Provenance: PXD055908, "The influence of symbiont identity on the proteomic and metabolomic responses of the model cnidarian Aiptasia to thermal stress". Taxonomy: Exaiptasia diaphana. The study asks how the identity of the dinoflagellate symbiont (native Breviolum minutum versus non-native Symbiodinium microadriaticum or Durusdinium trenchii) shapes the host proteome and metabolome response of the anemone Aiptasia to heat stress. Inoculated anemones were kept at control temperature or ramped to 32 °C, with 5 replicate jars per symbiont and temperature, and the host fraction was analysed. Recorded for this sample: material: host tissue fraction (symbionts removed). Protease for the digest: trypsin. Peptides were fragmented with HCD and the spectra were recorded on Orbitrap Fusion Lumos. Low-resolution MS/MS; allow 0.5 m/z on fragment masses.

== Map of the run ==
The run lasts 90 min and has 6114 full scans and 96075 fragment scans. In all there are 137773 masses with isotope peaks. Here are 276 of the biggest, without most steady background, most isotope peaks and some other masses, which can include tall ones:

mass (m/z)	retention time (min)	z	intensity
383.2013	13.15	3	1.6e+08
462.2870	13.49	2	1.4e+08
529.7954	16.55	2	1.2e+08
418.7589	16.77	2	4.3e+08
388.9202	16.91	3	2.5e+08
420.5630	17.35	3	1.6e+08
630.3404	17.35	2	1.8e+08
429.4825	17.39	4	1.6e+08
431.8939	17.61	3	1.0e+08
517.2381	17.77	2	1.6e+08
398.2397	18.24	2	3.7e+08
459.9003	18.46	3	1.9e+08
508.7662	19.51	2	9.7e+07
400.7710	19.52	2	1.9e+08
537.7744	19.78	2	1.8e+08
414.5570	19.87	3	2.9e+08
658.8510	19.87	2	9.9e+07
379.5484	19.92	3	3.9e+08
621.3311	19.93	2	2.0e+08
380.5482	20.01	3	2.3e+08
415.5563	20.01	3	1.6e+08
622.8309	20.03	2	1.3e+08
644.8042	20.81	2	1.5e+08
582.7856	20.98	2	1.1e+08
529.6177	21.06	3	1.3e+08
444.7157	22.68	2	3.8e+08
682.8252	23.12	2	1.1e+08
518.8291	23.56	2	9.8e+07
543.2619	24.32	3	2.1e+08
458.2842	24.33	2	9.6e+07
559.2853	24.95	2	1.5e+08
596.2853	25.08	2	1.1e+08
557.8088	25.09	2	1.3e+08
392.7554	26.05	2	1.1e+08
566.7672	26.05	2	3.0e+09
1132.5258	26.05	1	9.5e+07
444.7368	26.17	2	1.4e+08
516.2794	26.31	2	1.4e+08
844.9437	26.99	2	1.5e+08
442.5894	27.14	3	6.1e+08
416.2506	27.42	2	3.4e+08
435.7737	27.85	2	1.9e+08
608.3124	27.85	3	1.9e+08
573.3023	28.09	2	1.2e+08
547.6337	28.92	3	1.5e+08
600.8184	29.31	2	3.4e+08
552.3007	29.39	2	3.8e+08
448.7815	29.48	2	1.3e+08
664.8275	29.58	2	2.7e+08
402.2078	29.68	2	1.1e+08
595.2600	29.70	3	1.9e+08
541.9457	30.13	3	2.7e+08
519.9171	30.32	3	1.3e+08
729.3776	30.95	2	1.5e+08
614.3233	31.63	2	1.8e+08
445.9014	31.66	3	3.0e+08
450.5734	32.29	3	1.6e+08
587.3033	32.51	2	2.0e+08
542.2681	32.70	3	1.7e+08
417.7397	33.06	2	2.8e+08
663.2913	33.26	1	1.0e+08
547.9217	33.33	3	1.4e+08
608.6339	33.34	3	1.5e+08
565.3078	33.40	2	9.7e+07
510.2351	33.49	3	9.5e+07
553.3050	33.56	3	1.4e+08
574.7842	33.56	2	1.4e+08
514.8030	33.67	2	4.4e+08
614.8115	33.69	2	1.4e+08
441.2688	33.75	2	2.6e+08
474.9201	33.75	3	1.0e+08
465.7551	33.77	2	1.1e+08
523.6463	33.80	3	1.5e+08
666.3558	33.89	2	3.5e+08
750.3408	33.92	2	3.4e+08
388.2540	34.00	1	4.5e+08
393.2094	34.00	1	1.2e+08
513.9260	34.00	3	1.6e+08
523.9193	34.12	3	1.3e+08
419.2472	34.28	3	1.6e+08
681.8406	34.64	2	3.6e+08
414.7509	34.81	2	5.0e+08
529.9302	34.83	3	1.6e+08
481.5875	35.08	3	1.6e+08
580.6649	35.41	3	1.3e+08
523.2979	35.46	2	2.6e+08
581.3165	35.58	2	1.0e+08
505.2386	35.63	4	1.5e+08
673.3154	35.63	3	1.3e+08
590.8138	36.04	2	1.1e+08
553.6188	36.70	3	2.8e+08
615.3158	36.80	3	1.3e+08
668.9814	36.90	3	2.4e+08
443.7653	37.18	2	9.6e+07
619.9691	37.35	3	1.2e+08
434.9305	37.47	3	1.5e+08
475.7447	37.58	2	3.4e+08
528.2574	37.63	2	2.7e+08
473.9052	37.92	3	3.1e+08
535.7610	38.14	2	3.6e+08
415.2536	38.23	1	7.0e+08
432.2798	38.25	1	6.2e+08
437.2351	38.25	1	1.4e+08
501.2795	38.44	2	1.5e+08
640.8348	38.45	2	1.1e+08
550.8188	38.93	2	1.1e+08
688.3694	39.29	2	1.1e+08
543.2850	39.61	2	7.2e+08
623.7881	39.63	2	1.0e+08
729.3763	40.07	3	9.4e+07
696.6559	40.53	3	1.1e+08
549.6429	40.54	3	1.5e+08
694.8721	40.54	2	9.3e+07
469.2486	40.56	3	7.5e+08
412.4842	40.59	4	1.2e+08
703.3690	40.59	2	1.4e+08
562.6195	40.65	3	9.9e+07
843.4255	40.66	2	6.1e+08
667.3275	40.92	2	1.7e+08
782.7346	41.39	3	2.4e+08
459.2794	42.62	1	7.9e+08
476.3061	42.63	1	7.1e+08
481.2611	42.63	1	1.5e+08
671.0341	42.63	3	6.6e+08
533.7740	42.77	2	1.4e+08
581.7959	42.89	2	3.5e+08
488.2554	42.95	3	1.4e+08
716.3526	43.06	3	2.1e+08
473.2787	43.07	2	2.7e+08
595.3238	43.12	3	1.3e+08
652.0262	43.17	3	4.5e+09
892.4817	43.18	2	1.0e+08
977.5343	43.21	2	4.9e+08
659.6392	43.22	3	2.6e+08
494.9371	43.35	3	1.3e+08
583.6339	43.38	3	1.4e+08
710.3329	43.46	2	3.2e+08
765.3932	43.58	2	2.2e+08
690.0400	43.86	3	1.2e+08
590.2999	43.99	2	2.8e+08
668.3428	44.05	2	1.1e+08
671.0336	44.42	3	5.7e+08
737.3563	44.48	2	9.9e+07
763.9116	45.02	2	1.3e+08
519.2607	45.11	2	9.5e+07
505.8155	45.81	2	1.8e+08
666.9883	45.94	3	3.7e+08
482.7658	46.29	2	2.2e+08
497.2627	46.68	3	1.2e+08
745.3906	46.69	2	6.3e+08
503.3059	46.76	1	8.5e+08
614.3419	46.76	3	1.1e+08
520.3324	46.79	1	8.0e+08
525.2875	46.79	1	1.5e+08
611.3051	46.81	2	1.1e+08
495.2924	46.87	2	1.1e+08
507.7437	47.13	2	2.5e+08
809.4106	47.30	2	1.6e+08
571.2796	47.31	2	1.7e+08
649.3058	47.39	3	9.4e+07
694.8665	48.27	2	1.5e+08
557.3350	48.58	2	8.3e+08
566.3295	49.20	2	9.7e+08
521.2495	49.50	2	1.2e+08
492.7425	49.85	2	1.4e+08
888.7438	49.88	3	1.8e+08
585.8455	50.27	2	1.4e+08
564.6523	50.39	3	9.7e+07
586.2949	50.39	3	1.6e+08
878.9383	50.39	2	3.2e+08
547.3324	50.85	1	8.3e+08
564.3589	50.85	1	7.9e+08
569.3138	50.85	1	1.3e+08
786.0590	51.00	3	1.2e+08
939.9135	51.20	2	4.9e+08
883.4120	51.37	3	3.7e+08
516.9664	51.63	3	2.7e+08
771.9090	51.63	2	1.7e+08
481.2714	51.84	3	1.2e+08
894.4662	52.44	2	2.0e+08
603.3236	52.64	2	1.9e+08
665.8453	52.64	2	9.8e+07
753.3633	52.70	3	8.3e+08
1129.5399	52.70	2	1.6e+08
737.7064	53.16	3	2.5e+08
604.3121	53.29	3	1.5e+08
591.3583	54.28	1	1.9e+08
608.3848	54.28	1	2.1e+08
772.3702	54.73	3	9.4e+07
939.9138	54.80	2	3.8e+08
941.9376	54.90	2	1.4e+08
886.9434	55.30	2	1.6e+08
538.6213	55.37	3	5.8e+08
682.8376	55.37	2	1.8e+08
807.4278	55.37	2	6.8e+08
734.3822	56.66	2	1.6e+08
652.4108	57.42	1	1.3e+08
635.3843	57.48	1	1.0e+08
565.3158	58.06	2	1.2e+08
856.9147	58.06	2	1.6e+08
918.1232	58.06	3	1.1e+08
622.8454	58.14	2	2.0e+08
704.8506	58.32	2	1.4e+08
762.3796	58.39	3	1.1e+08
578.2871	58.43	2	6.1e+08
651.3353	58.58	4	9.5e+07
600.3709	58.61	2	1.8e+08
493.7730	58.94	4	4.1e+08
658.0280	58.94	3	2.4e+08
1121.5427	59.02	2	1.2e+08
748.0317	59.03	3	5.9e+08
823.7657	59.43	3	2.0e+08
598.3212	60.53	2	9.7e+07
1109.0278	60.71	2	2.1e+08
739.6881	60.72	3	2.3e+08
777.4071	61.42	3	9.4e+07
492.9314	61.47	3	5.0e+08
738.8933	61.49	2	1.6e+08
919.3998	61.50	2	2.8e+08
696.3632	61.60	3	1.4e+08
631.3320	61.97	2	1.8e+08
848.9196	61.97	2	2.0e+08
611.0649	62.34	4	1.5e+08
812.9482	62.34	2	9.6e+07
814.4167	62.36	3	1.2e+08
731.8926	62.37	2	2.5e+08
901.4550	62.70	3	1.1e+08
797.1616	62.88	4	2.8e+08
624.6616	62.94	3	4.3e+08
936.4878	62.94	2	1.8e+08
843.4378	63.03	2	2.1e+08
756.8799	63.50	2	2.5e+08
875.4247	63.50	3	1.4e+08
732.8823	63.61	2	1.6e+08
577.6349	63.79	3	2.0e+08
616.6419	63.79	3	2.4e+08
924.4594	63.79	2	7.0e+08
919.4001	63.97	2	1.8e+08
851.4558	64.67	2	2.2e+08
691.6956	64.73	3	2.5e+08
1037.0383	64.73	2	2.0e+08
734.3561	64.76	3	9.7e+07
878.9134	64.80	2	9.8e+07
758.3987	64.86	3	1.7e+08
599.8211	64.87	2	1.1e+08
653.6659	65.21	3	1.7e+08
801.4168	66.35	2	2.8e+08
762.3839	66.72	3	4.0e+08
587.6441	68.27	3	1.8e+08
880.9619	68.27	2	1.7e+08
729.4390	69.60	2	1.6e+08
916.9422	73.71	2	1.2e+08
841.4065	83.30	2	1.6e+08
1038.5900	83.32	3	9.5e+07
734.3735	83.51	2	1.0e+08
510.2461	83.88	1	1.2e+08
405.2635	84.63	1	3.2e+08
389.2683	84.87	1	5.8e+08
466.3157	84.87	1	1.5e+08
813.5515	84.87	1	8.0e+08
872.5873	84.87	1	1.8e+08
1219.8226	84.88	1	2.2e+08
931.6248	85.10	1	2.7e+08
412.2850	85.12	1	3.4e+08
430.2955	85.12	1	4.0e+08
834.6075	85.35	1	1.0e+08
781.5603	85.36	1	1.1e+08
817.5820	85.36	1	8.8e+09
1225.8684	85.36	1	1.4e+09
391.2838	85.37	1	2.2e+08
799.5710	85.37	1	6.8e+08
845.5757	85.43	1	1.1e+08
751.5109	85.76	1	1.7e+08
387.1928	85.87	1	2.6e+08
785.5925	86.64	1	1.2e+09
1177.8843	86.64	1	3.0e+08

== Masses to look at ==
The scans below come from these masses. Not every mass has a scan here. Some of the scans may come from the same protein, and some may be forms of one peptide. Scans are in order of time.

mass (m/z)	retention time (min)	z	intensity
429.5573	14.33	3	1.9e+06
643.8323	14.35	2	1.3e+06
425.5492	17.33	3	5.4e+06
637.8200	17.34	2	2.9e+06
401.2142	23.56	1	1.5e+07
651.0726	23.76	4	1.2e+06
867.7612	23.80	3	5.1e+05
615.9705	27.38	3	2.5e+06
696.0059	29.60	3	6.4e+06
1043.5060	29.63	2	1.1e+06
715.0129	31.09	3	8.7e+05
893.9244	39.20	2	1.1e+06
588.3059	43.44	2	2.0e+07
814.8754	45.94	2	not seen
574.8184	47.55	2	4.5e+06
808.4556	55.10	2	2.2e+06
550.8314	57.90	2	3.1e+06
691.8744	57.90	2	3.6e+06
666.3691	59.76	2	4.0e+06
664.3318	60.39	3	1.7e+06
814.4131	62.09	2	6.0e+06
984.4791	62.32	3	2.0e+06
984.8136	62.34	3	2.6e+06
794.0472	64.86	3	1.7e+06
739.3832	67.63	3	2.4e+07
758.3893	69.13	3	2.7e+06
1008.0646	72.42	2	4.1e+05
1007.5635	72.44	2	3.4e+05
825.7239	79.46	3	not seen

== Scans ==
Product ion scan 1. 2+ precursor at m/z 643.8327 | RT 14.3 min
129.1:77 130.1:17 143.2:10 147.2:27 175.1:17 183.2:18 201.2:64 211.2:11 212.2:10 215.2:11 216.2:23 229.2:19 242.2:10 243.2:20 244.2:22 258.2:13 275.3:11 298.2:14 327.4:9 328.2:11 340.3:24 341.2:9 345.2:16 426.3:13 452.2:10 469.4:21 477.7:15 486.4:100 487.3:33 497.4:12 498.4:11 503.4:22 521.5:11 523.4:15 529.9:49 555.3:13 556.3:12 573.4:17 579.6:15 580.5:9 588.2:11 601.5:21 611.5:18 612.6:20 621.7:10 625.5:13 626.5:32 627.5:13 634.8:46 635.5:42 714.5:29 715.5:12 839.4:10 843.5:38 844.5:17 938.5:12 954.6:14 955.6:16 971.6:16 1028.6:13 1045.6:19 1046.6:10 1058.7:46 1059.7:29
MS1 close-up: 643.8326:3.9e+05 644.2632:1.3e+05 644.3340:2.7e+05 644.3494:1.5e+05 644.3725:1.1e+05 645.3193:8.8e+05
Fragment annotation: 147.2 is y1 +K, 275.3 is y2 +K, 486.4 is y4 +PN, 601.5 is y5 +D, 714.5 is y6 +L, 843.5 is y7 +E, 971.6 is y8 +Q, 1058.7 is y9 +S, 529.9 is y9^2, 579.6 is y10^2 +V, 229.2 is b2 +EV, 573.4 is b5 +SQE, 129.1 is y1-H2O, 469.4 is y4-NH3, 954.6 is y8-NH3, 211.2 is b2-H2O, 298.2 is b3-H2O, 426.3 is b4-H2O, 555.3 is b5-H2O, 201.2 is a2, 634.8 is p-H2O^2, 487.3 is y4+i, 715.5 is y6+i, 844.5 is y7+i, 1059.7 is y9+i
Call: EVSQELDPNKK
Probability correct: 99%
Not ruled out: none close

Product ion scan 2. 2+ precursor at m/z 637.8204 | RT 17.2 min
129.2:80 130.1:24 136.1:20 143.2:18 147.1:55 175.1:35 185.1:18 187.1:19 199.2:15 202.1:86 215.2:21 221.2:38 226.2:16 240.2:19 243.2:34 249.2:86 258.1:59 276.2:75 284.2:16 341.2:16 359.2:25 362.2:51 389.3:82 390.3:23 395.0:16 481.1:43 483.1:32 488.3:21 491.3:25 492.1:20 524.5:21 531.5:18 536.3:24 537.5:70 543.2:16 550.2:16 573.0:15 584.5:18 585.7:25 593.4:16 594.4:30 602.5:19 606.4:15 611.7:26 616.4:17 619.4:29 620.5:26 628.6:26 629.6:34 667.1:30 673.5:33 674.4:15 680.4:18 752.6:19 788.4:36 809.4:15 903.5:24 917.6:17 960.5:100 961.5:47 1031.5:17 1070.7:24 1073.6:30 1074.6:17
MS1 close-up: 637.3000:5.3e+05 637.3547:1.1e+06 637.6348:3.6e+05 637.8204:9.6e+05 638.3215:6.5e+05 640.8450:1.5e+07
Fragment annotation: 175.1 is y1 +R, 359.2 is y3 +LA, 488.3 is y4 +E, 616.4 is y5 +K, 673.5 is y6 +G, 788.4 is y7 +D, 395.0 is y7^2, 903.5 is y8 +D, 960.5 is y9 +G, 481.1 is y9^2, 1073.6 is y10 +L, 537.5 is y10^2, 594.4 is y11^2 +N, 202.1 is b2 +SN, 341.2 is y3-H2O, 185.1 is b2-NH3, 674.4 is y6+i, 961.5 is y9+i, 1074.6 is y10+i
Call: SNLGDDGKELAR
Probability correct: 99%
Not ruled out: none close

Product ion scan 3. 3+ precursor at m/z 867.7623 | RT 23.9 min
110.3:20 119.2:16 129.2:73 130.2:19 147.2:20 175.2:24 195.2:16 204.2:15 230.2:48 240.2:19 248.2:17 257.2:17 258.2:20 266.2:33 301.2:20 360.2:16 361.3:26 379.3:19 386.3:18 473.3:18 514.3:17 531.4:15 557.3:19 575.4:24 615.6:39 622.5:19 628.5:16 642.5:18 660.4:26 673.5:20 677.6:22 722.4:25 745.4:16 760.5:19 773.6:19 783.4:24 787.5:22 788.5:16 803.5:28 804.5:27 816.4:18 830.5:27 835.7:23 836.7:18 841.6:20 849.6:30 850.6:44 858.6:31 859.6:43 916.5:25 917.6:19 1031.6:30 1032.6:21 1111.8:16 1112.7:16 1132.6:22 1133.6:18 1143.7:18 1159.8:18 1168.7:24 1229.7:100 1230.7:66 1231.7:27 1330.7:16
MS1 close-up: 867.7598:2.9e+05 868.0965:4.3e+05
Fragment annotation: 175.2 is y1 +R, 360.2 is y3 +GQ, 473.3 is y4 +I, 673.5 is y6 +AE, 787.5 is y7 +N, 916.5 is y8 +E, 1031.6 is y9 +D, 1132.6 is y10 +T, 1229.7 is y11 +P, 615.6 is y11^2, 1330.7 is y12 +T, 722.4 is y13^2 +L, 230.2 is b2 +TQ, 301.2 is b3 +A, 1032.6 is y9+i, 1133.6 is y10+i, 1230.7 is y11+i
Call: TQASKNGKDEVLTPTDENAEIGQR
Probability correct: 99%
Not ruled out: none close

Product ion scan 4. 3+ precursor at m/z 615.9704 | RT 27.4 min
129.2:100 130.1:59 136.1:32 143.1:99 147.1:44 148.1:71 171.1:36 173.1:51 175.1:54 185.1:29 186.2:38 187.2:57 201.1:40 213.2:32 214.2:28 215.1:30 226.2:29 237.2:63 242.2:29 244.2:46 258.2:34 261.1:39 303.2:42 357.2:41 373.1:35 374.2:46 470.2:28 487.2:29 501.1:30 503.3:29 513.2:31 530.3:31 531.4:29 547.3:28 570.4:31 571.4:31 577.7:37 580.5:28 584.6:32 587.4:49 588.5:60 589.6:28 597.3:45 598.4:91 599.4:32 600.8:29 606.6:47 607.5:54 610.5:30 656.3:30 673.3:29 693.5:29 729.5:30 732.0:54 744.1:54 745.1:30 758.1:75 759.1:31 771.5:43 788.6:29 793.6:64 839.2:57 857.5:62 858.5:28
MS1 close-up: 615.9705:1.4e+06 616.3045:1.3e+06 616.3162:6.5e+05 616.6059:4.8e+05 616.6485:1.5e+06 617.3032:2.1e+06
Fragment annotation: 147.1 is y1 +Q, 470.2 is y9^2, 513.2 is y10^2 +S, 600.8 is y12^2 +SS, 610.5 is b12^2, 793.6 is b16^2, 242.2 is y2-H2O, 373.1 is y3 or b3
Call: EENEGSSSSGVRPGVILQ with an M+1 precursor
Probability correct: 55%
Not ruled out: DVQHPPGQEMQPEKPK with an M+1 precursor (20%); none of these (25%)
Different peptides fit this precursor.

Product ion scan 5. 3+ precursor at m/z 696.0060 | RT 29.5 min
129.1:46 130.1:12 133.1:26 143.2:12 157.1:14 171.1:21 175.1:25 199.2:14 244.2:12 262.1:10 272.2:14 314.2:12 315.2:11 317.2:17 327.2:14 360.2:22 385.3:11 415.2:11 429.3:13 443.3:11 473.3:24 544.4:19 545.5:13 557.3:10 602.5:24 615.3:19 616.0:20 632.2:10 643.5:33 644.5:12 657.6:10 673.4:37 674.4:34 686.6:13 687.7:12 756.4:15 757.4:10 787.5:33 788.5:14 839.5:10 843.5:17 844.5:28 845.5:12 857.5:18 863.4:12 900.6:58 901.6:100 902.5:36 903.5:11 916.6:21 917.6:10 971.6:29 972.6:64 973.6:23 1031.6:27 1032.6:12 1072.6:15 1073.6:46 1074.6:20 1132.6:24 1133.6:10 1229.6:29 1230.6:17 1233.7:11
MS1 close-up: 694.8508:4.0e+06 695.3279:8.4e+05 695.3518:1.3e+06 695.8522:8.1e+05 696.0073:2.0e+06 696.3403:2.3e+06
Relative to scan 3, the neutral mass is about 515.27 Da lighter. Shared peaks include that scan's y3, y4, y6, y7, y8, y9, y10 and y11.
Fragment annotation: 175.1 is y1 +R, 360.2 is y3 +GQ, 473.3 is y4 +I, 602.5 is y5 +E, 673.4 is y6 +A, 787.5 is y7 +N, 916.6 is y8 +E, 1031.6 is y9 +D, 1132.6 is y10 +T, 1229.6 is y11 +P, 415.2 is b4, 544.4 is b5 +E, 643.5 is b6 +V, 756.4 is b7 +L, 857.5 is b8 +T, 429.3 is b8^2, 157.1 is y1-H2O, 839.5 is b8-H2O, 272.2 is a3, 615.3 is y11^2 or a6, 644.5 is b6+i, 788.5 is y7+i, 917.6 is y8+i, 1032.6 is y9+i, 1133.6 is y10+i, 1230.6 is y11+i
Call: NGKDEVLTPTDENAEIGQR
Probability correct: 99%
Not ruled out: none close

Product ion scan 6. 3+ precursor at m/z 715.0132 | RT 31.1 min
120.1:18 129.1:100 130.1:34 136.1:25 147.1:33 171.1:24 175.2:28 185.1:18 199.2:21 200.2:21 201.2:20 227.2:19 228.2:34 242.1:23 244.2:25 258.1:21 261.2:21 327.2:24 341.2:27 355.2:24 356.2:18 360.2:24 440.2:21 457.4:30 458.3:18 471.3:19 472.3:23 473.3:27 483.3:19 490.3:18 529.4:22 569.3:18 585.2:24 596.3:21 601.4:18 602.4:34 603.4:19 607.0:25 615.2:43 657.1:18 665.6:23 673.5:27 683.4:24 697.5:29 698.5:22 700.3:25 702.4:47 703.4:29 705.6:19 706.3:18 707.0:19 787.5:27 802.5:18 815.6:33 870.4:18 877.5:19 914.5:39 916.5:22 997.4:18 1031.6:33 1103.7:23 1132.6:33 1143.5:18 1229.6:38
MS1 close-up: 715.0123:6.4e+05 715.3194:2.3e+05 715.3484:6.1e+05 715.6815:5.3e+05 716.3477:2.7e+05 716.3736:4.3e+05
Fragment annotation: 175.2 is y1 +R, 360.2 is y3 +GQ, 473.3 is y4 +I, 602.4 is y5 +E, 673.5 is y6 +A, 787.5 is y7 +N, 916.5 is y8 +E, 1031.6 is y9 +D, 1132.6 is y10 +T, 1229.6 is y11 +P, 615.2 is y11^2, 472.3 is b4, 601.4 is b5 +E, 700.3 is b6 +V, 914.5 is b8 +LT
Call: [Carbamidomethyl]-NGKDEVLTPTDENAEIGQR
Probability correct: 50%
Not ruled out: NGKD[Carbamidomethyl]EVLTPTDENAEIGQR (10%); none of these (40%)
The site of the modification is ambiguous.

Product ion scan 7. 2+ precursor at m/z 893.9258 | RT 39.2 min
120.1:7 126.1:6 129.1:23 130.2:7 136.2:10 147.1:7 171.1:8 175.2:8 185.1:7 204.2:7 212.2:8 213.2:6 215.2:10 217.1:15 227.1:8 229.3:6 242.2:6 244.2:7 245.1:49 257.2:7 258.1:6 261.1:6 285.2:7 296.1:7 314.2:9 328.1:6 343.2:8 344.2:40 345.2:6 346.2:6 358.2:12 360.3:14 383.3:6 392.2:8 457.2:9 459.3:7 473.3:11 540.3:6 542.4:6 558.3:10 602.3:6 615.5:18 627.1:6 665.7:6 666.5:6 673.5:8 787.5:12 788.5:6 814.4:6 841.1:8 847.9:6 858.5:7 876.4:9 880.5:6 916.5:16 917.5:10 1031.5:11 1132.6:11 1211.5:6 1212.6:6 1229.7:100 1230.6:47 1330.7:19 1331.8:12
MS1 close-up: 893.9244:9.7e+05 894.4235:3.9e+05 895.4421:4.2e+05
Compared with scan 5, the neutral mass is about 299.16 Da lighter. The peaks in common include scan 5's y4, y5, y6, y7, y8, y9, y10 and y11. Moved by the same mass: scan 5's b5 to 245.1 (b2 here), b6 to 344.2 (b3 here), b7 to 457.2 (b4 here), b8 to 558.3 (b5 here).
Fragment annotation: 175.2 is y1 +R, 360.3 is y3 +GQ, 473.3 is y4 +I, 602.3 is y5 +E, 673.5 is y6 +A, 787.5 is y7 +N, 916.5 is y8 +E, 1031.5 is y9 +D, 1132.6 is y10 +T, 1229.7 is y11 +P, 615.5 is y11^2, 1330.7 is y12 +T, 245.1 is b2 +DE, 344.2 is b3 +V, 457.2 is b4 +L, 558.3 is b5 +T, 285.2 is y2-H2O, 343.2 is y3-NH3, 1211.5 is y11-H2O, 1212.6 is y11-NH3, 227.1 is b2-H2O, 540.3 is b5-H2O, 217.1 is a2, 788.5 is y7+i, 917.5 is y8+i, 1230.6 is y11+i, 1331.8 is y12+i
Call: DEVLTPTDENAEIGQR
Probability correct: 99%
Not ruled out: none close

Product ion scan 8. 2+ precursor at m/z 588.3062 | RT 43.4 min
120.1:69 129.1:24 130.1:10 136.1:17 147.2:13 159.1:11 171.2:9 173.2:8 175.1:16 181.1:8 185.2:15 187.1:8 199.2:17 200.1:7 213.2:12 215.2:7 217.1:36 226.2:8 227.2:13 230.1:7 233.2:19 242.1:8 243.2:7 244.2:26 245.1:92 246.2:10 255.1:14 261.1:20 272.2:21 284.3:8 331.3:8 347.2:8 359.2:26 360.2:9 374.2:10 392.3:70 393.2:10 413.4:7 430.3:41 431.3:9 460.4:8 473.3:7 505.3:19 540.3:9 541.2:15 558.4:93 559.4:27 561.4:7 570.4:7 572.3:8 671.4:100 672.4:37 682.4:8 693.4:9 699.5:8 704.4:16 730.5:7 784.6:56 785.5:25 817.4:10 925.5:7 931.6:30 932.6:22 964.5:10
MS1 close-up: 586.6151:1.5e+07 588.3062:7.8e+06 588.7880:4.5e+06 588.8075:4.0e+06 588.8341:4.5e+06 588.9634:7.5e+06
Fragment annotation: 175.1 is y1 +R, 272.2 is y2 +P, 359.2 is y3 +S, 430.3 is y4 +A, 558.4 is y5 +Q, 671.4 is y6 +I, 784.6 is y7 +L, 931.6 is y8 +F, 245.1 is b2 +DE, 392.3 is b3 +F, 505.3 is b4 +L, 817.4 is b7 +IQA, 413.4 is y4-NH3, 227.2 is b2-H2O, 374.2 is b3-H2O, 217.1 is a2, 120.1 is F immonium, 360.2 is y3+i, 393.2 is b3+i, 431.3 is y4+i, 559.4 is y5+i, 672.4 is y6+i, 785.5 is y7+i, 932.6 is y8+i
Call: DEFLIQASPR
Probability correct: 99%
Not ruled out: none close

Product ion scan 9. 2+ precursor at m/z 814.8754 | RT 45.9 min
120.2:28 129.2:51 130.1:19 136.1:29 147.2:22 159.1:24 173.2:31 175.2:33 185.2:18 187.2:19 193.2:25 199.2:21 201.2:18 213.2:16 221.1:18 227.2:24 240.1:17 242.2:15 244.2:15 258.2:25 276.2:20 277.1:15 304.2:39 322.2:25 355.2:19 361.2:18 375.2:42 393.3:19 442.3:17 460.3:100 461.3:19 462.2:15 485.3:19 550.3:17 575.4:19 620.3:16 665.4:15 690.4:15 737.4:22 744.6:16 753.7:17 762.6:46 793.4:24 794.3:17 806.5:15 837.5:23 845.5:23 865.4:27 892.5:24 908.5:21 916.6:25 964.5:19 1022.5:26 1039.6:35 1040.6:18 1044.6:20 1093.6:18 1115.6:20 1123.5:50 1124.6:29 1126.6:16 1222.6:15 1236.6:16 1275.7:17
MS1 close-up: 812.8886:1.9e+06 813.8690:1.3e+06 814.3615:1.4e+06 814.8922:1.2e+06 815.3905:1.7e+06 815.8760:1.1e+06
Fragment annotation: 147.2 is y1 +K, 276.2 is y2 +E, 460.3 is y4 +PS, 575.4 is y5 +D, 690.4 is y6 +D, 837.5 is y7 +F, 908.5 is y8 +A, 1022.5 is y9 +N, 1123.5 is y10 +T, 1236.6 is y11 +I, 221.1 is b2 +GY, 322.2 is b3 +T, 393.3 is b4 +A, 129.2 is y1-H2O, 258.2 is y2-H2O, 442.3 is y4-H2O, 304.2 is b3-H2O, 375.2 is b4-H2O, 193.2 is a2, 120.2 is F immonium, 136.1 is Y immonium, 461.3 is y4+i, 1124.6 is y10+i
Call: GYTAITNAFDDPSEK
Probability correct: 99%
Not ruled out: none close

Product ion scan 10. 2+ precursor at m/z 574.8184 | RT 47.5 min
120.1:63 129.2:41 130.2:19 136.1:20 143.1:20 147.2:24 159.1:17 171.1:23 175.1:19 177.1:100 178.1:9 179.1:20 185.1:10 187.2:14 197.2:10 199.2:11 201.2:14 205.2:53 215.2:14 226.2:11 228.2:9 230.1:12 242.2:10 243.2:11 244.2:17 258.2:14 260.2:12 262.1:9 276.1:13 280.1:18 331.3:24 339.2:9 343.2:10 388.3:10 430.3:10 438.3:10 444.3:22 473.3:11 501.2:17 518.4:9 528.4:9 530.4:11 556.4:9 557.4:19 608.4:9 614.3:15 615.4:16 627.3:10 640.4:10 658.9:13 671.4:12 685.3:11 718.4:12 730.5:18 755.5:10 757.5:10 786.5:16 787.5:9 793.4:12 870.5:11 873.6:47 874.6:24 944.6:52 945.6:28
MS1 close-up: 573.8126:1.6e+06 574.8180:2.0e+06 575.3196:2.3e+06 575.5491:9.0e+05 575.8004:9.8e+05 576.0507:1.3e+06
Fragment annotation: 147.2 is y1 +K, 260.2 is y2 +L, 331.3 is y3 +A, 444.3 is y4 +I, 557.4 is y5 +I, 671.4 is y6 +N, 786.5 is y7 +D, 873.6 is y8 +S, 944.6 is y9 +A, 205.2 is b2 +GF, 276.1 is b3 +A, 129.2 is y1-H2O, 243.2 is y2-NH3, 187.2 is b2-H2O, 258.2 is b3-H2O, 177.1 is a2, 120.1 is F immonium, 787.5 is y7+i, 874.6 is y8+i, 945.6 is y9+i
Call: GFASDNIIALK
Probability correct: 99%
Not ruled out: none close

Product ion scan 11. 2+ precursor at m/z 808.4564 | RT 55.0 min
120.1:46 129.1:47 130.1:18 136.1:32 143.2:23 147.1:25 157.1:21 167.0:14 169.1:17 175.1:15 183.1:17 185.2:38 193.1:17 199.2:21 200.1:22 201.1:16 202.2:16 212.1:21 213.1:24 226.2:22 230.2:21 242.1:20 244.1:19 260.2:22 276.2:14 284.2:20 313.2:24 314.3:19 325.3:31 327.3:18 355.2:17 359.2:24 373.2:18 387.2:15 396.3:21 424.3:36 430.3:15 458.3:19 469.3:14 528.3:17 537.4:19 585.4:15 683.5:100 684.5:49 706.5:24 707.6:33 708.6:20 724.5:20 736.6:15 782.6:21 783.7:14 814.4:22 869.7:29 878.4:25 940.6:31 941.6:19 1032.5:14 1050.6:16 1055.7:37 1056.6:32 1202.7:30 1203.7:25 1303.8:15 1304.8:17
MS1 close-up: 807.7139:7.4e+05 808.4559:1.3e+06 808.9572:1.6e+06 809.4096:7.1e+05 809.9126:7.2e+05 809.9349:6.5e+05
Fragment annotation: 147.1 is y1 +K, 260.2 is y2 +L, 359.2 is y3 +V, 458.3 is y4 +V, 683.5 is y6 +PQ, 782.6 is y7 +V, 869.7 is y8 +S, 940.6 is y9 +A, 1055.7 is y10 +D, 528.3 is y10^2, 1202.7 is y11 +F, 1303.8 is y12 +T, 185.2 is b2 +IA, 313.2 is b3 +Q, 129.1 is y1-H2O, 242.1 is y2-H2O, 707.6 is y13-H2O^2, 167.0 is b2-H2O, 396.3 is b4-H2O, 157.1 is a2, 120.1 is F immonium, 684.5 is y6+i, 783.7 is y7+i, 941.6 is y9+i, 1203.7 is y11+i
Call: IAQTFDASVPQVVLK
Probability correct: 99%
Not ruled out: none close

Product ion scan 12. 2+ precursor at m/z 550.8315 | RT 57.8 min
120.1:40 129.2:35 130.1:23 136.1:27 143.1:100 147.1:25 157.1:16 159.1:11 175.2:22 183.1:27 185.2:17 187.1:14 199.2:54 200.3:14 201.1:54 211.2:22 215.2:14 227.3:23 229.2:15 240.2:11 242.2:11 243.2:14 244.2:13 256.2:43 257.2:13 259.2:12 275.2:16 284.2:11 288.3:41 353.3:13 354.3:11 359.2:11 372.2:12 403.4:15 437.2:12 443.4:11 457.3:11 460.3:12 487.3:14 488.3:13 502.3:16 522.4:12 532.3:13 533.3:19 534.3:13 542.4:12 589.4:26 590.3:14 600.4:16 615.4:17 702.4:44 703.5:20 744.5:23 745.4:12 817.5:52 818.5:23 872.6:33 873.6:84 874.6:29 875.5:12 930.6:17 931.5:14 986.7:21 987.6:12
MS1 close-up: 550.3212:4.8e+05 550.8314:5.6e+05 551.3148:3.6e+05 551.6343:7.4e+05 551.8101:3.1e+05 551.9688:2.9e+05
Fragment annotation: 147.1 is y1 +K, 359.2 is y3 +LV, 589.4 is y5 +TE, 702.4 is y6 +L, 872.6 is y8 +GL, 229.2 is b2 +EV, 129.2 is y1-H2O, 211.2 is b2-H2O, 201.1 is a2, 703.5 is y6+i
Call: EVGLLTELVK
Probability correct: 90%
Not ruled out: none close

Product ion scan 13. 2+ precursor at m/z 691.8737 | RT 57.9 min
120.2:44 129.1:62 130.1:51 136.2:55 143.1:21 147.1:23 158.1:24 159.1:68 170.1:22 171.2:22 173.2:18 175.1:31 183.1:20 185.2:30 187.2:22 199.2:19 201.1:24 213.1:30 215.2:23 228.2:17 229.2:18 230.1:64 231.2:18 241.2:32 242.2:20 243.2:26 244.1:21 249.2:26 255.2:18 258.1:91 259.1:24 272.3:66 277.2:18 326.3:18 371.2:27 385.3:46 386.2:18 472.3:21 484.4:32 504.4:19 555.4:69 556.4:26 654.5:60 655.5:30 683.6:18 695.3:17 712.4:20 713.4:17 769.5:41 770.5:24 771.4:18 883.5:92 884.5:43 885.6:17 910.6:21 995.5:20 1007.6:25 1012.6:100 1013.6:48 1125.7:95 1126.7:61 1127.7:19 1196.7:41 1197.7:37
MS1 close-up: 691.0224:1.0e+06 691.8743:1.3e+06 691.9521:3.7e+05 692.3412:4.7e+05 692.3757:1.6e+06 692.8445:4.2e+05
Fragment annotation: 175.1 is y1 +R, 272.3 is y2 +P, 385.3 is y3 +I, 484.4 is y4 +V, 555.4 is y5 +A, 654.5 is y6 +V, 769.5 is y7 +D, 883.5 is y8 +N, 1012.6 is y9 +E, 1125.7 is y10 +L, 1196.7 is y11 +A, 258.1 is b2 +WA, 371.2 is b3 +L, 158.1 is y1-NH3, 255.2 is y2-NH3, 712.4 is b6-NH3, 230.1 is a2, 472.3 is a4, 556.4 is y5+i, 655.5 is y6+i, 770.5 is y7+i, 884.5 is y8+i, 1013.6 is y9+i, 1126.7 is y10+i, 1197.7 is y11+i
Call: WALENDVAVIPR
Probability correct: 99%
Not ruled out: none close

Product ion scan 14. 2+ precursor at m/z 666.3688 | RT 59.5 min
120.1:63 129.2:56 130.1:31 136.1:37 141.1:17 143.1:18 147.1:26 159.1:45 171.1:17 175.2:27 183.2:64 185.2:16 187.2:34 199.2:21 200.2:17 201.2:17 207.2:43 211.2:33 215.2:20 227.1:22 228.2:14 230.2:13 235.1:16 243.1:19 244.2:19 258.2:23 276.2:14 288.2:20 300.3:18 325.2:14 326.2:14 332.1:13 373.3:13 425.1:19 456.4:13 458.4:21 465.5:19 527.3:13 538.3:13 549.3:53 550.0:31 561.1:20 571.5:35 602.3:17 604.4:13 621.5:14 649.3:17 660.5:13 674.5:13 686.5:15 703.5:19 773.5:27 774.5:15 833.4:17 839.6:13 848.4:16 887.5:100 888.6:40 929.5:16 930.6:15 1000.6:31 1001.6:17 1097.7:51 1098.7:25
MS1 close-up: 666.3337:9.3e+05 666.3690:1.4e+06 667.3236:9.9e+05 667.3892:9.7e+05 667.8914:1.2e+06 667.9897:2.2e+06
Fragment annotation: 175.2 is y1 +R, 288.2 is y2 +L, 458.4 is y4 +GL, 571.5 is y5 +I, 686.5 is y6 +D, 773.5 is y7 +S, 887.5 is y8 +N, 1000.6 is y9 +I, 1097.7 is y10 +P, 549.3 is y10^2, 235.1 is b2 +SF, 332.1 is b3 +P, 207.2 is a2, 120.1 is F immonium, 774.5 is y7+i, 888.6 is y8+i, 1001.6 is y9+i, 1098.7 is y10+i
Call: SFPINSDIGLLR
Probability correct: 99%
Not ruled out: none close

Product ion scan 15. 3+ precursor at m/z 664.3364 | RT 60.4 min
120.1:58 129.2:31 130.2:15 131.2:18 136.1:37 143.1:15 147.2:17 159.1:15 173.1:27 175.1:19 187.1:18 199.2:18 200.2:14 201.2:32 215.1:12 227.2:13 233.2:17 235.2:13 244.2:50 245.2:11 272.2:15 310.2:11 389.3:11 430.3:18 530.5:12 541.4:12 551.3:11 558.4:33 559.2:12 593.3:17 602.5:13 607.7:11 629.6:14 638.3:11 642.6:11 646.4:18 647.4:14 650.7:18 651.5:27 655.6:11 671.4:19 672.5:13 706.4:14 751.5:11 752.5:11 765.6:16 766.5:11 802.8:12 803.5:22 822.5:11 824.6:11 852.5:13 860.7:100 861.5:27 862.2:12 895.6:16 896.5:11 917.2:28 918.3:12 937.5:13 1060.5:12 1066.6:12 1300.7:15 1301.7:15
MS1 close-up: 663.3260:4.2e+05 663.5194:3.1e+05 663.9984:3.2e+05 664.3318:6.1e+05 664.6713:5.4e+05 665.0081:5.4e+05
Against scan 8, this peptide measures about 815.39 Da heavier. The peaks in common include that scan's y1, y4, y5 and y6.
Fragment annotation: 175.1 is y1 +R, 430.3 is y4 +ASP, 558.4 is y5 +Q, 671.4 is y6 +I, 917.2 is y15^2, 541.4 is y5-NH3, 131.2 is a1, 244.2 is a2, 272.2 is y2 or b2, 860.7 is y14^2 or b14^2, 1060.5 is b8 or y9, 120.1 is F immonium, 559.2 is y5+i
Call: [Carbamidomethyl]-TLDSWRDEFLIQASPR
Probability correct: 90%
Not ruled out: none close

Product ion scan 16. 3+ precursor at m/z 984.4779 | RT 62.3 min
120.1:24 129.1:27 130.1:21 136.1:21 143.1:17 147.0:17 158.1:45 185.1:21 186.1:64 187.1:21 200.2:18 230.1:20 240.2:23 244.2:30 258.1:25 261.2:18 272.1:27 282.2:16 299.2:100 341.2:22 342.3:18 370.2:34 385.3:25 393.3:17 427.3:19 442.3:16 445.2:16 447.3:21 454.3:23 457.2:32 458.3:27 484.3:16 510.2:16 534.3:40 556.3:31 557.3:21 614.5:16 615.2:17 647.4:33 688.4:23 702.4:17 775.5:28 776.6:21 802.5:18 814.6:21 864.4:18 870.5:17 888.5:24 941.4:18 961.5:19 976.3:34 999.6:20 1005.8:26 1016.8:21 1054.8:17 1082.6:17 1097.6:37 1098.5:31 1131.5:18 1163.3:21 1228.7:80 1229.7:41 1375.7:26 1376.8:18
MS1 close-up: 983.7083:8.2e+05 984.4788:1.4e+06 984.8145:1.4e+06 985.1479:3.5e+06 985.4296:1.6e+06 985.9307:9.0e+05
Fragment annotation: 147.0 is y1 +K, 261.2 is y2 +N, 447.3 is y4 +GE, 534.3 is y5 +S, 647.4 is y6 +L, 775.5 is y7 +K, 888.5 is y8 +I, 1131.5 is y10 +DQ, 1228.7 is y11 +P, 1375.7 is y12 +F, 688.4 is y12^2, 1005.8 is y17^2, 1163.3 is y20^2 +TDV, 186.1 is b2 +NA, 299.2 is b3 +L, 370.2 is b4 +A, 129.1 is y1-H2O, 244.2 is y2-NH3, 870.5 is y8-H2O, 282.2 is b3-NH3, 158.1 is a2, 120.1 is F immonium, 136.1 is Y immonium, 1229.7 is y11+i, 1376.8 is y12+i
Call: NALAQETDVELYNDFPDQIKLSGENK
Probability correct: 99%
Not ruled out: none close

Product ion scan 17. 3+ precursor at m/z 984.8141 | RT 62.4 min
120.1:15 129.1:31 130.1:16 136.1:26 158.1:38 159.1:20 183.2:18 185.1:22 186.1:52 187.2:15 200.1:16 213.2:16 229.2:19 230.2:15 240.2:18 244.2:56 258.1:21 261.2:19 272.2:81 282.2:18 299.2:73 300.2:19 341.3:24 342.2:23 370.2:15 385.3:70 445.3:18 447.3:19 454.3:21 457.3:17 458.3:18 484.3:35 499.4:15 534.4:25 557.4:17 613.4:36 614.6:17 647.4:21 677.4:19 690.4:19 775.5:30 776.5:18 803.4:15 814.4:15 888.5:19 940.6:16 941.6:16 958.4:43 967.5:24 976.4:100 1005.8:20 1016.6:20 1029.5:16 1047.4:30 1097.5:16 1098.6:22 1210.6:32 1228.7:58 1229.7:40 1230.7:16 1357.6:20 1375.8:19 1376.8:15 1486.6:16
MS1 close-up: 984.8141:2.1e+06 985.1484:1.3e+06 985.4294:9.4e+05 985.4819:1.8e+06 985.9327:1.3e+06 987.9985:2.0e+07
Fragment annotation: 261.2 is y2 +NK, 447.3 is y4 +GE, 534.4 is y5 +S, 647.4 is y6 +L, 775.5 is y7 +K, 888.5 is y8 +I, 1016.6 is y9 +Q, 1228.7 is y11 +PD, 1375.8 is y12 +F, 803.4 is y14^2 +ND, 1005.8 is y17^2 +ELY, 186.1 is b2 +NA, 299.2 is b3 +L, 370.2 is b4 +A, 129.1 is y1-H2O, 244.2 is y2-NH3, 282.2 is b3-NH3, 158.1 is a2, 120.1 is F immonium, 136.1 is Y immonium, 776.5 is y7+i, 1229.7 is y11+i, 1376.8 is y12+i
Call: NALAQETDVELYNDFPDQIKLSGENK with an M+1 precursor
Probability correct: 98%
Not ruled out: none close

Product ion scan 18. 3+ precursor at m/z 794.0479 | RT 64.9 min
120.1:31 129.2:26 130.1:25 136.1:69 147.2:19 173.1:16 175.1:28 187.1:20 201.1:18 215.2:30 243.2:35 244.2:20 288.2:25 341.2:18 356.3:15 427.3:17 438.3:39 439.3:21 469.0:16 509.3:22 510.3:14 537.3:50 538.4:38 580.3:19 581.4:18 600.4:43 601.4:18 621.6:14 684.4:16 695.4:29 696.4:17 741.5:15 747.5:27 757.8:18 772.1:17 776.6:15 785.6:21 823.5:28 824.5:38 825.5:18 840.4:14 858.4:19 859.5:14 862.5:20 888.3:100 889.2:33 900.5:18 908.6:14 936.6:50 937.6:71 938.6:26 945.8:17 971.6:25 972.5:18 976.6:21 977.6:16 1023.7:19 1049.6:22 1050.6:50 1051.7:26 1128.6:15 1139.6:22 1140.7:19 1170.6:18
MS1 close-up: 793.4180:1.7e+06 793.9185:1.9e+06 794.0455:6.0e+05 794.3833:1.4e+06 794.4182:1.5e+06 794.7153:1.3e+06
Fragment annotation: 147.2 is y1 +K, 600.4 is y5, 747.5 is y6 +F, 862.5 is y7 +D, 976.6 is y8 +N, 1139.6 is y9 +Y, 243.2 is b2 +[Carbamidomethyl]-NA, 356.3 is b3 +L, 427.3 is b4 +A, 684.4 is b6 +QE, 785.6 is b7 +T, 900.5 is b8 +D, 1128.6 is b10 +VE, 621.6 is b11^2 +L, 129.2 is y1-H2O, 537.3 is b5-H2O, 215.2 is a2, 971.6 is a9, 120.1 is F immonium, 136.1 is Y immonium, 601.4 is y5+i, 1140.7 is y9+i
Call: [Carbamidomethyl]-NALAQETDVELYNDFPDQIK
Probability correct: 70%
Not ruled out: none of these (30%)

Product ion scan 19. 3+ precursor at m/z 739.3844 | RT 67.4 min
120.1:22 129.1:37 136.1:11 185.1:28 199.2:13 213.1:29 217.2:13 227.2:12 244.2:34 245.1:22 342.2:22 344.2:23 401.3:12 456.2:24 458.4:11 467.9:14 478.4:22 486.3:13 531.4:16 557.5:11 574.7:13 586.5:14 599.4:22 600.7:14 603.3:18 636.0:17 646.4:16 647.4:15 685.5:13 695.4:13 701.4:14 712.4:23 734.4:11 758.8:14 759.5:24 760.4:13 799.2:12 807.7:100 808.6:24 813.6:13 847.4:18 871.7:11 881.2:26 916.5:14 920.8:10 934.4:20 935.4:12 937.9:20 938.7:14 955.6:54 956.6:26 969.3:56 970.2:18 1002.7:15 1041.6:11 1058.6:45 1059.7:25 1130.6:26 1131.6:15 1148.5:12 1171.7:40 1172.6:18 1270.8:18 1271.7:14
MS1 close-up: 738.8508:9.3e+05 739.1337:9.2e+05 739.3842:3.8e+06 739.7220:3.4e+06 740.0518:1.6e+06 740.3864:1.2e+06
Fragment annotation: 531.4 is y4, 646.4 is y5 +D, 759.5 is y6 +I, 1058.6 is y9 +GNK, 1171.7 is y10 +L, 586.5 is y10^2, 1270.8 is y11 +V, 636.0 is y11^2, 685.5 is y12^2 +V, 807.7 is y14^2 +PF, 881.2 is y15^2 +F, 1002.7 is y17^2 +EN, 701.4 is y18^3 +P, 213.1 is b2 +DP, 342.2 is b3 +E, 456.2 is b4 +N, 603.3 is b5 +F, 847.4 is b7 +PF, 1041.6 is y9-NH3, 599.4 is b11-H2O^2, 955.6 is b17-H2O^2, 185.1 is a2, 120.1 is F immonium, 760.4 is y6+i, 1059.7 is y9+i, 1172.6 is y10+i, 1271.7 is y11+i
Call: DPENFPFVVLGNKIDLENR
Probability correct: 99%
Not ruled out: none close

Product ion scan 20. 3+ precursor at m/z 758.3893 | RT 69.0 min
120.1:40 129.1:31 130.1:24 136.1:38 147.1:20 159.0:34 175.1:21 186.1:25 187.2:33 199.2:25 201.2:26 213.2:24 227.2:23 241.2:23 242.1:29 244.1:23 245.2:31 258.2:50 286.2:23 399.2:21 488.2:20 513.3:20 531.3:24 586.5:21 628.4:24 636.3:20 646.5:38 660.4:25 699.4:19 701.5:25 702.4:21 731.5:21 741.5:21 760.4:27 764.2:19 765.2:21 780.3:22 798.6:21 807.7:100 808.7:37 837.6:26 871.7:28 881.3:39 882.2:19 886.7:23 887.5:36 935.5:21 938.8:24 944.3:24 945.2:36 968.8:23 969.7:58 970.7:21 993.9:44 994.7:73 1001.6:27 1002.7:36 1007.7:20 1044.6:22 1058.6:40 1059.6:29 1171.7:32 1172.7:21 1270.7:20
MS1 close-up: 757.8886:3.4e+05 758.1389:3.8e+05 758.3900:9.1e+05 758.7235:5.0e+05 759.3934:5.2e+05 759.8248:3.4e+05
Compared with scan 19, the neutral mass is about 57.01 Da heavier. Shared peaks include that scan's y5, y9, y10, y10^2, y11, y14^2, y15^2 and y17^2. Shifted by that mass: that scan's b3 to 399.2, b5 to 660.4.
Fragment annotation: 175.1 is y1 +R, 531.3 is y4 +LEN, 646.5 is y5 +D, 887.5 is y7 +KI, 1001.6 is y8 +N, 1058.6 is y9 +G, 1171.7 is y10 +L, 586.5 is y10^2, 1270.7 is y11 +V, 807.7 is y14^2 +PFV, 881.3 is y15^2 +F, 1002.7 is y17^2 +EN, 399.2 is b3 +[Carbamidomethyl]-DPE, 660.4 is b5 +NF, 741.5 is y6-H2O, 798.6 is y14-H2O^2, 242.1 is a2, 513.3 is b4 or y4-H2O, 120.1 is F immonium, 1059.6 is y9+i, 1172.7 is y10+i
Call: [Carbamidomethyl]-DPENFPFVVLGNKIDLENR
Probability correct: 55%
Not ruled out: DPE[Carbamidomethyl]NFPFVVLGNKIDLENR (15%); none of these (30%)
The site of the modification is ambiguous.

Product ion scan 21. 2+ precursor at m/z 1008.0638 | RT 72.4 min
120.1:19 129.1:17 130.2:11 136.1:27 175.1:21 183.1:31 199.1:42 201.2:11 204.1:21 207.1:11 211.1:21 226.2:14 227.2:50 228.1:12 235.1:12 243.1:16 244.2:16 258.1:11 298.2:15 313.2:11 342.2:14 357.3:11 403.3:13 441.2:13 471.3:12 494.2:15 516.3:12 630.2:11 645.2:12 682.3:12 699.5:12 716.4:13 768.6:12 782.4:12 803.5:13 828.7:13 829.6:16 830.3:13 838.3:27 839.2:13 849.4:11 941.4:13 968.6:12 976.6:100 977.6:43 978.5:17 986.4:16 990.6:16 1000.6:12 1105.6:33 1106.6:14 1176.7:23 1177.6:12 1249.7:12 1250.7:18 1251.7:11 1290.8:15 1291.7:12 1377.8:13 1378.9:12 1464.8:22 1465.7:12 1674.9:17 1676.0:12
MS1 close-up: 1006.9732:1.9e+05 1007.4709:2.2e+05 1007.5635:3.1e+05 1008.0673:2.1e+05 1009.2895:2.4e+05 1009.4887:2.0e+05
Fragment annotation: 175.1 is y1 +R, 403.3 is y3 +LD, 516.3 is y4 +I, 716.4 is y6 +SL, 976.6 is y8 +PY, 1105.6 is y9 +E, 1176.7 is y10 +A, 1290.8 is y11 +N, 1377.8 is y12 +S, 1464.8 is y13 +S, 1674.9 is y15 +PL, 227.2 is b2 +LI, 699.5 is y6-NH3, 199.1 is a2, 136.1 is Y immonium, 977.6 is y8+i, 1106.6 is y9+i, 1177.6 is y10+i, 1291.7 is y11+i, 1378.9 is y12+i, 1465.7 is y13+i, 1676.0 is y15+i
Call: LIIPLSSNAEPYSLILDR with an M+1 precursor
Probability correct: 98%
Not ruled out: none close

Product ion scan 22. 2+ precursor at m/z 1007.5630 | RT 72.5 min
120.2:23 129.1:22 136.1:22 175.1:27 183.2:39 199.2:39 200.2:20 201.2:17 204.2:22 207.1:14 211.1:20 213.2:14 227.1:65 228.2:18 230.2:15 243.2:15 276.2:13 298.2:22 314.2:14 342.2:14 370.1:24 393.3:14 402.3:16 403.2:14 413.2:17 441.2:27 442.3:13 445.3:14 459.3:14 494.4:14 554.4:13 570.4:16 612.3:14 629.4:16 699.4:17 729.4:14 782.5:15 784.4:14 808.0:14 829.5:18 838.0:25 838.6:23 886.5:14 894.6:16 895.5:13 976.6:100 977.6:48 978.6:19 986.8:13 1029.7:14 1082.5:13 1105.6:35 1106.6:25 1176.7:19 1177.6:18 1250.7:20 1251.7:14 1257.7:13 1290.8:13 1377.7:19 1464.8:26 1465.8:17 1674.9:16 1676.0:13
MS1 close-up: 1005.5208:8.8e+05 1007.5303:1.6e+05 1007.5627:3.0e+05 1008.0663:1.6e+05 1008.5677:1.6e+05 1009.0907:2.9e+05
Fragment annotation: 175.1 is y1 +R, 403.2 is y3 +LD, 629.4 is y5 +LI, 976.6 is y8 +PYS, 1105.6 is y9 +E, 1176.7 is y10 +A, 1290.8 is y11 +N, 1377.7 is y12 +S, 1464.8 is y13 +S, 1674.9 is y15 +PL, 838.0 is y15^2, 894.6 is y16^2 +I, 227.1 is b2 +LI, 838.6 is b8, 612.3 is y5-NH3, 699.4 is y6-NH3, 199.2 is a2, 136.1 is Y immonium, 977.6 is y8+i, 1106.6 is y9+i, 1465.8 is y13+i, 1676.0 is y15+i
Call: LIIPLSSNAEPYSLILDR
Probability correct: 99%
Not ruled out: none close

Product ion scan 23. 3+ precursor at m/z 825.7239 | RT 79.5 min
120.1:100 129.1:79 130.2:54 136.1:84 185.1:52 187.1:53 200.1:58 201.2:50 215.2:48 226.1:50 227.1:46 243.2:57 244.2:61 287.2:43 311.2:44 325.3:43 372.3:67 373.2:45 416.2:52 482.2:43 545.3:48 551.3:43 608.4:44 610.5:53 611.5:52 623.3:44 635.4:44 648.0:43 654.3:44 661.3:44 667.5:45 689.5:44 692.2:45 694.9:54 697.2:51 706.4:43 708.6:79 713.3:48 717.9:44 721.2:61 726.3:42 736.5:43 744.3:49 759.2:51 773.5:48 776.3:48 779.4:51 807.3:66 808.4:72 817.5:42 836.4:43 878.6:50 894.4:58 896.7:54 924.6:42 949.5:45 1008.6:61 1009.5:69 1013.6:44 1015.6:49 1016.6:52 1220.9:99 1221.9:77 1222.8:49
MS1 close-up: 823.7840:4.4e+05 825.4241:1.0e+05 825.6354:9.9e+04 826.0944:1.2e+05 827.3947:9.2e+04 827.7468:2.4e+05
Fragment annotation: none
Call: no confident match

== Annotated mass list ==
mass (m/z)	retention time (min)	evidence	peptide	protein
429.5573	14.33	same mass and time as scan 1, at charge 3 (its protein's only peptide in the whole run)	EVSQELDPNKK	Translocon-associated protein subunit gamma (A0A913XH69) (rests on one peptide)
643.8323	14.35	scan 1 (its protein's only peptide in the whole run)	EVSQELDPNKK	Translocon-associated protein subunit gamma (A0A913XH69) (rests on one peptide)
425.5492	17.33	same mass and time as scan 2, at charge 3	SNLGDDGKELAR	Metalloendopeptidase (A0A913XBV8)
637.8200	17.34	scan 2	SNLGDDGKELAR	Metalloendopeptidase (A0A913XBV8)
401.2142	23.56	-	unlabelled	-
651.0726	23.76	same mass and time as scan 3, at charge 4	TQASKNGKDEVLTPTDENAEIGQR	Metalloendopeptidase (A0A913XBV8)
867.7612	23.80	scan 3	TQASKNGKDEVLTPTDENAEIGQR	Metalloendopeptidase (A0A913XBV8)
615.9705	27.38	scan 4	EENEGSSSSGVRPGVILQ with an M+1 precursor (uncertain)	Metalloendopeptidase (A0A913XBV8), if the peptide is right
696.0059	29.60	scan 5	NGKDEVLTPTDENAEIGQR	Metalloendopeptidase (A0A913XBV8)
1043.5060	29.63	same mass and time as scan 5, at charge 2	NGKDEVLTPTDENAEIGQR	Metalloendopeptidase (A0A913XBV8)
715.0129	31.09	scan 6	[Carbamidomethyl]-NGKDEVLTPTDENAEIGQR (only a guess)	Metalloendopeptidase (A0A913XBV8), if the peptide is right
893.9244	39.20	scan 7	DEVLTPTDENAEIGQR	Metalloendopeptidase (A0A913XBV8)
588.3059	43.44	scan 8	DEFLIQASPR	Rab7 (Q6EIK7)
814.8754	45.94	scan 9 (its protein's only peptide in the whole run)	GYTAITNAFDDPSEK	MABP domain-containing protein (A0A913WZH3) (rests on one peptide)
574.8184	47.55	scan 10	GFASDNIIALK	Coatomer subunit delta (A0A913YVT0)
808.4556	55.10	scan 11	IAQTFDASVPQVVLK	JmjC domain-containing protein (A0A913Y463)
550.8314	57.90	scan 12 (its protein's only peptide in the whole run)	EVGLLTELVK	GH18 domain-containing protein (A0A913X1Q4) (rests on one peptide)
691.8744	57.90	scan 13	WALENDVAVIPR	JmjC domain-containing protein (A0A913Y463)
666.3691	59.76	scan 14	SFPINSDIGLLR	Coatomer subunit delta (A0A913YVT0)
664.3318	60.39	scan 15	[Carbamidomethyl]-TLDSWRDEFLIQASPR	Rab7 (Q6EIK7)
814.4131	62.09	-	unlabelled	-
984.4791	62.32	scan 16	NALAQETDVELYNDFPDQIKLSGENK	Rab7 (Q6EIK7)
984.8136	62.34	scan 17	NALAQETDVELYNDFPDQIKLSGENK with an M+1 precursor	Rab7 (Q6EIK7)
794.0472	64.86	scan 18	[Carbamidomethyl]-NALAQETDVELYNDFPDQIK (uncertain)	Rab7 (Q6EIK7), if the peptide is right
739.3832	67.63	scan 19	DPENFPFVVLGNKIDLENR	Rab7 (Q6EIK7)
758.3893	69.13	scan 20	[Carbamidomethyl]-DPENFPFVVLGNKIDLENR (uncertain)	Rab7 (Q6EIK7), if the peptide is right
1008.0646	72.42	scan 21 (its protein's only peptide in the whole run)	LIIPLSSNAEPYSLILDR with an M+1 precursor	Uncharacterized protein (A0A913YPZ3) (rests on one peptide)
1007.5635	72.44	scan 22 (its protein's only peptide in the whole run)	LIIPLSSNAEPYSLILDR	Uncharacterized protein (A0A913YPZ3) (rests on one peptide)
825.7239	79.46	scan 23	unlabelled	-

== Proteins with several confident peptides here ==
- Scans 2, 3, 5 and 7: 4 peptides of Metalloendopeptidase (A0A913XBV8). These scans cover residues 77-88 and 215-238 of its 292 residues. Scans 4 and 6 may belong here too.
- Scans 8, 15, 16, 17 and 19: 4 peptides of Rab7 (Q6EIK7). These scans cover residues 98-132 and 172-197 of its 205 residues. Scans 18 and 20 may belong here too.
- Scans 10 and 14: 2 peptides of Coatomer subunit delta (A0A913YVT0). These scans cover residues 340-350 and 355-366 of its 514 residues.
- Scans 11 and 13: 2 peptides of JmjC domain-containing protein (A0A913Y463). These scans cover residues 623-649 of its 1073 residues.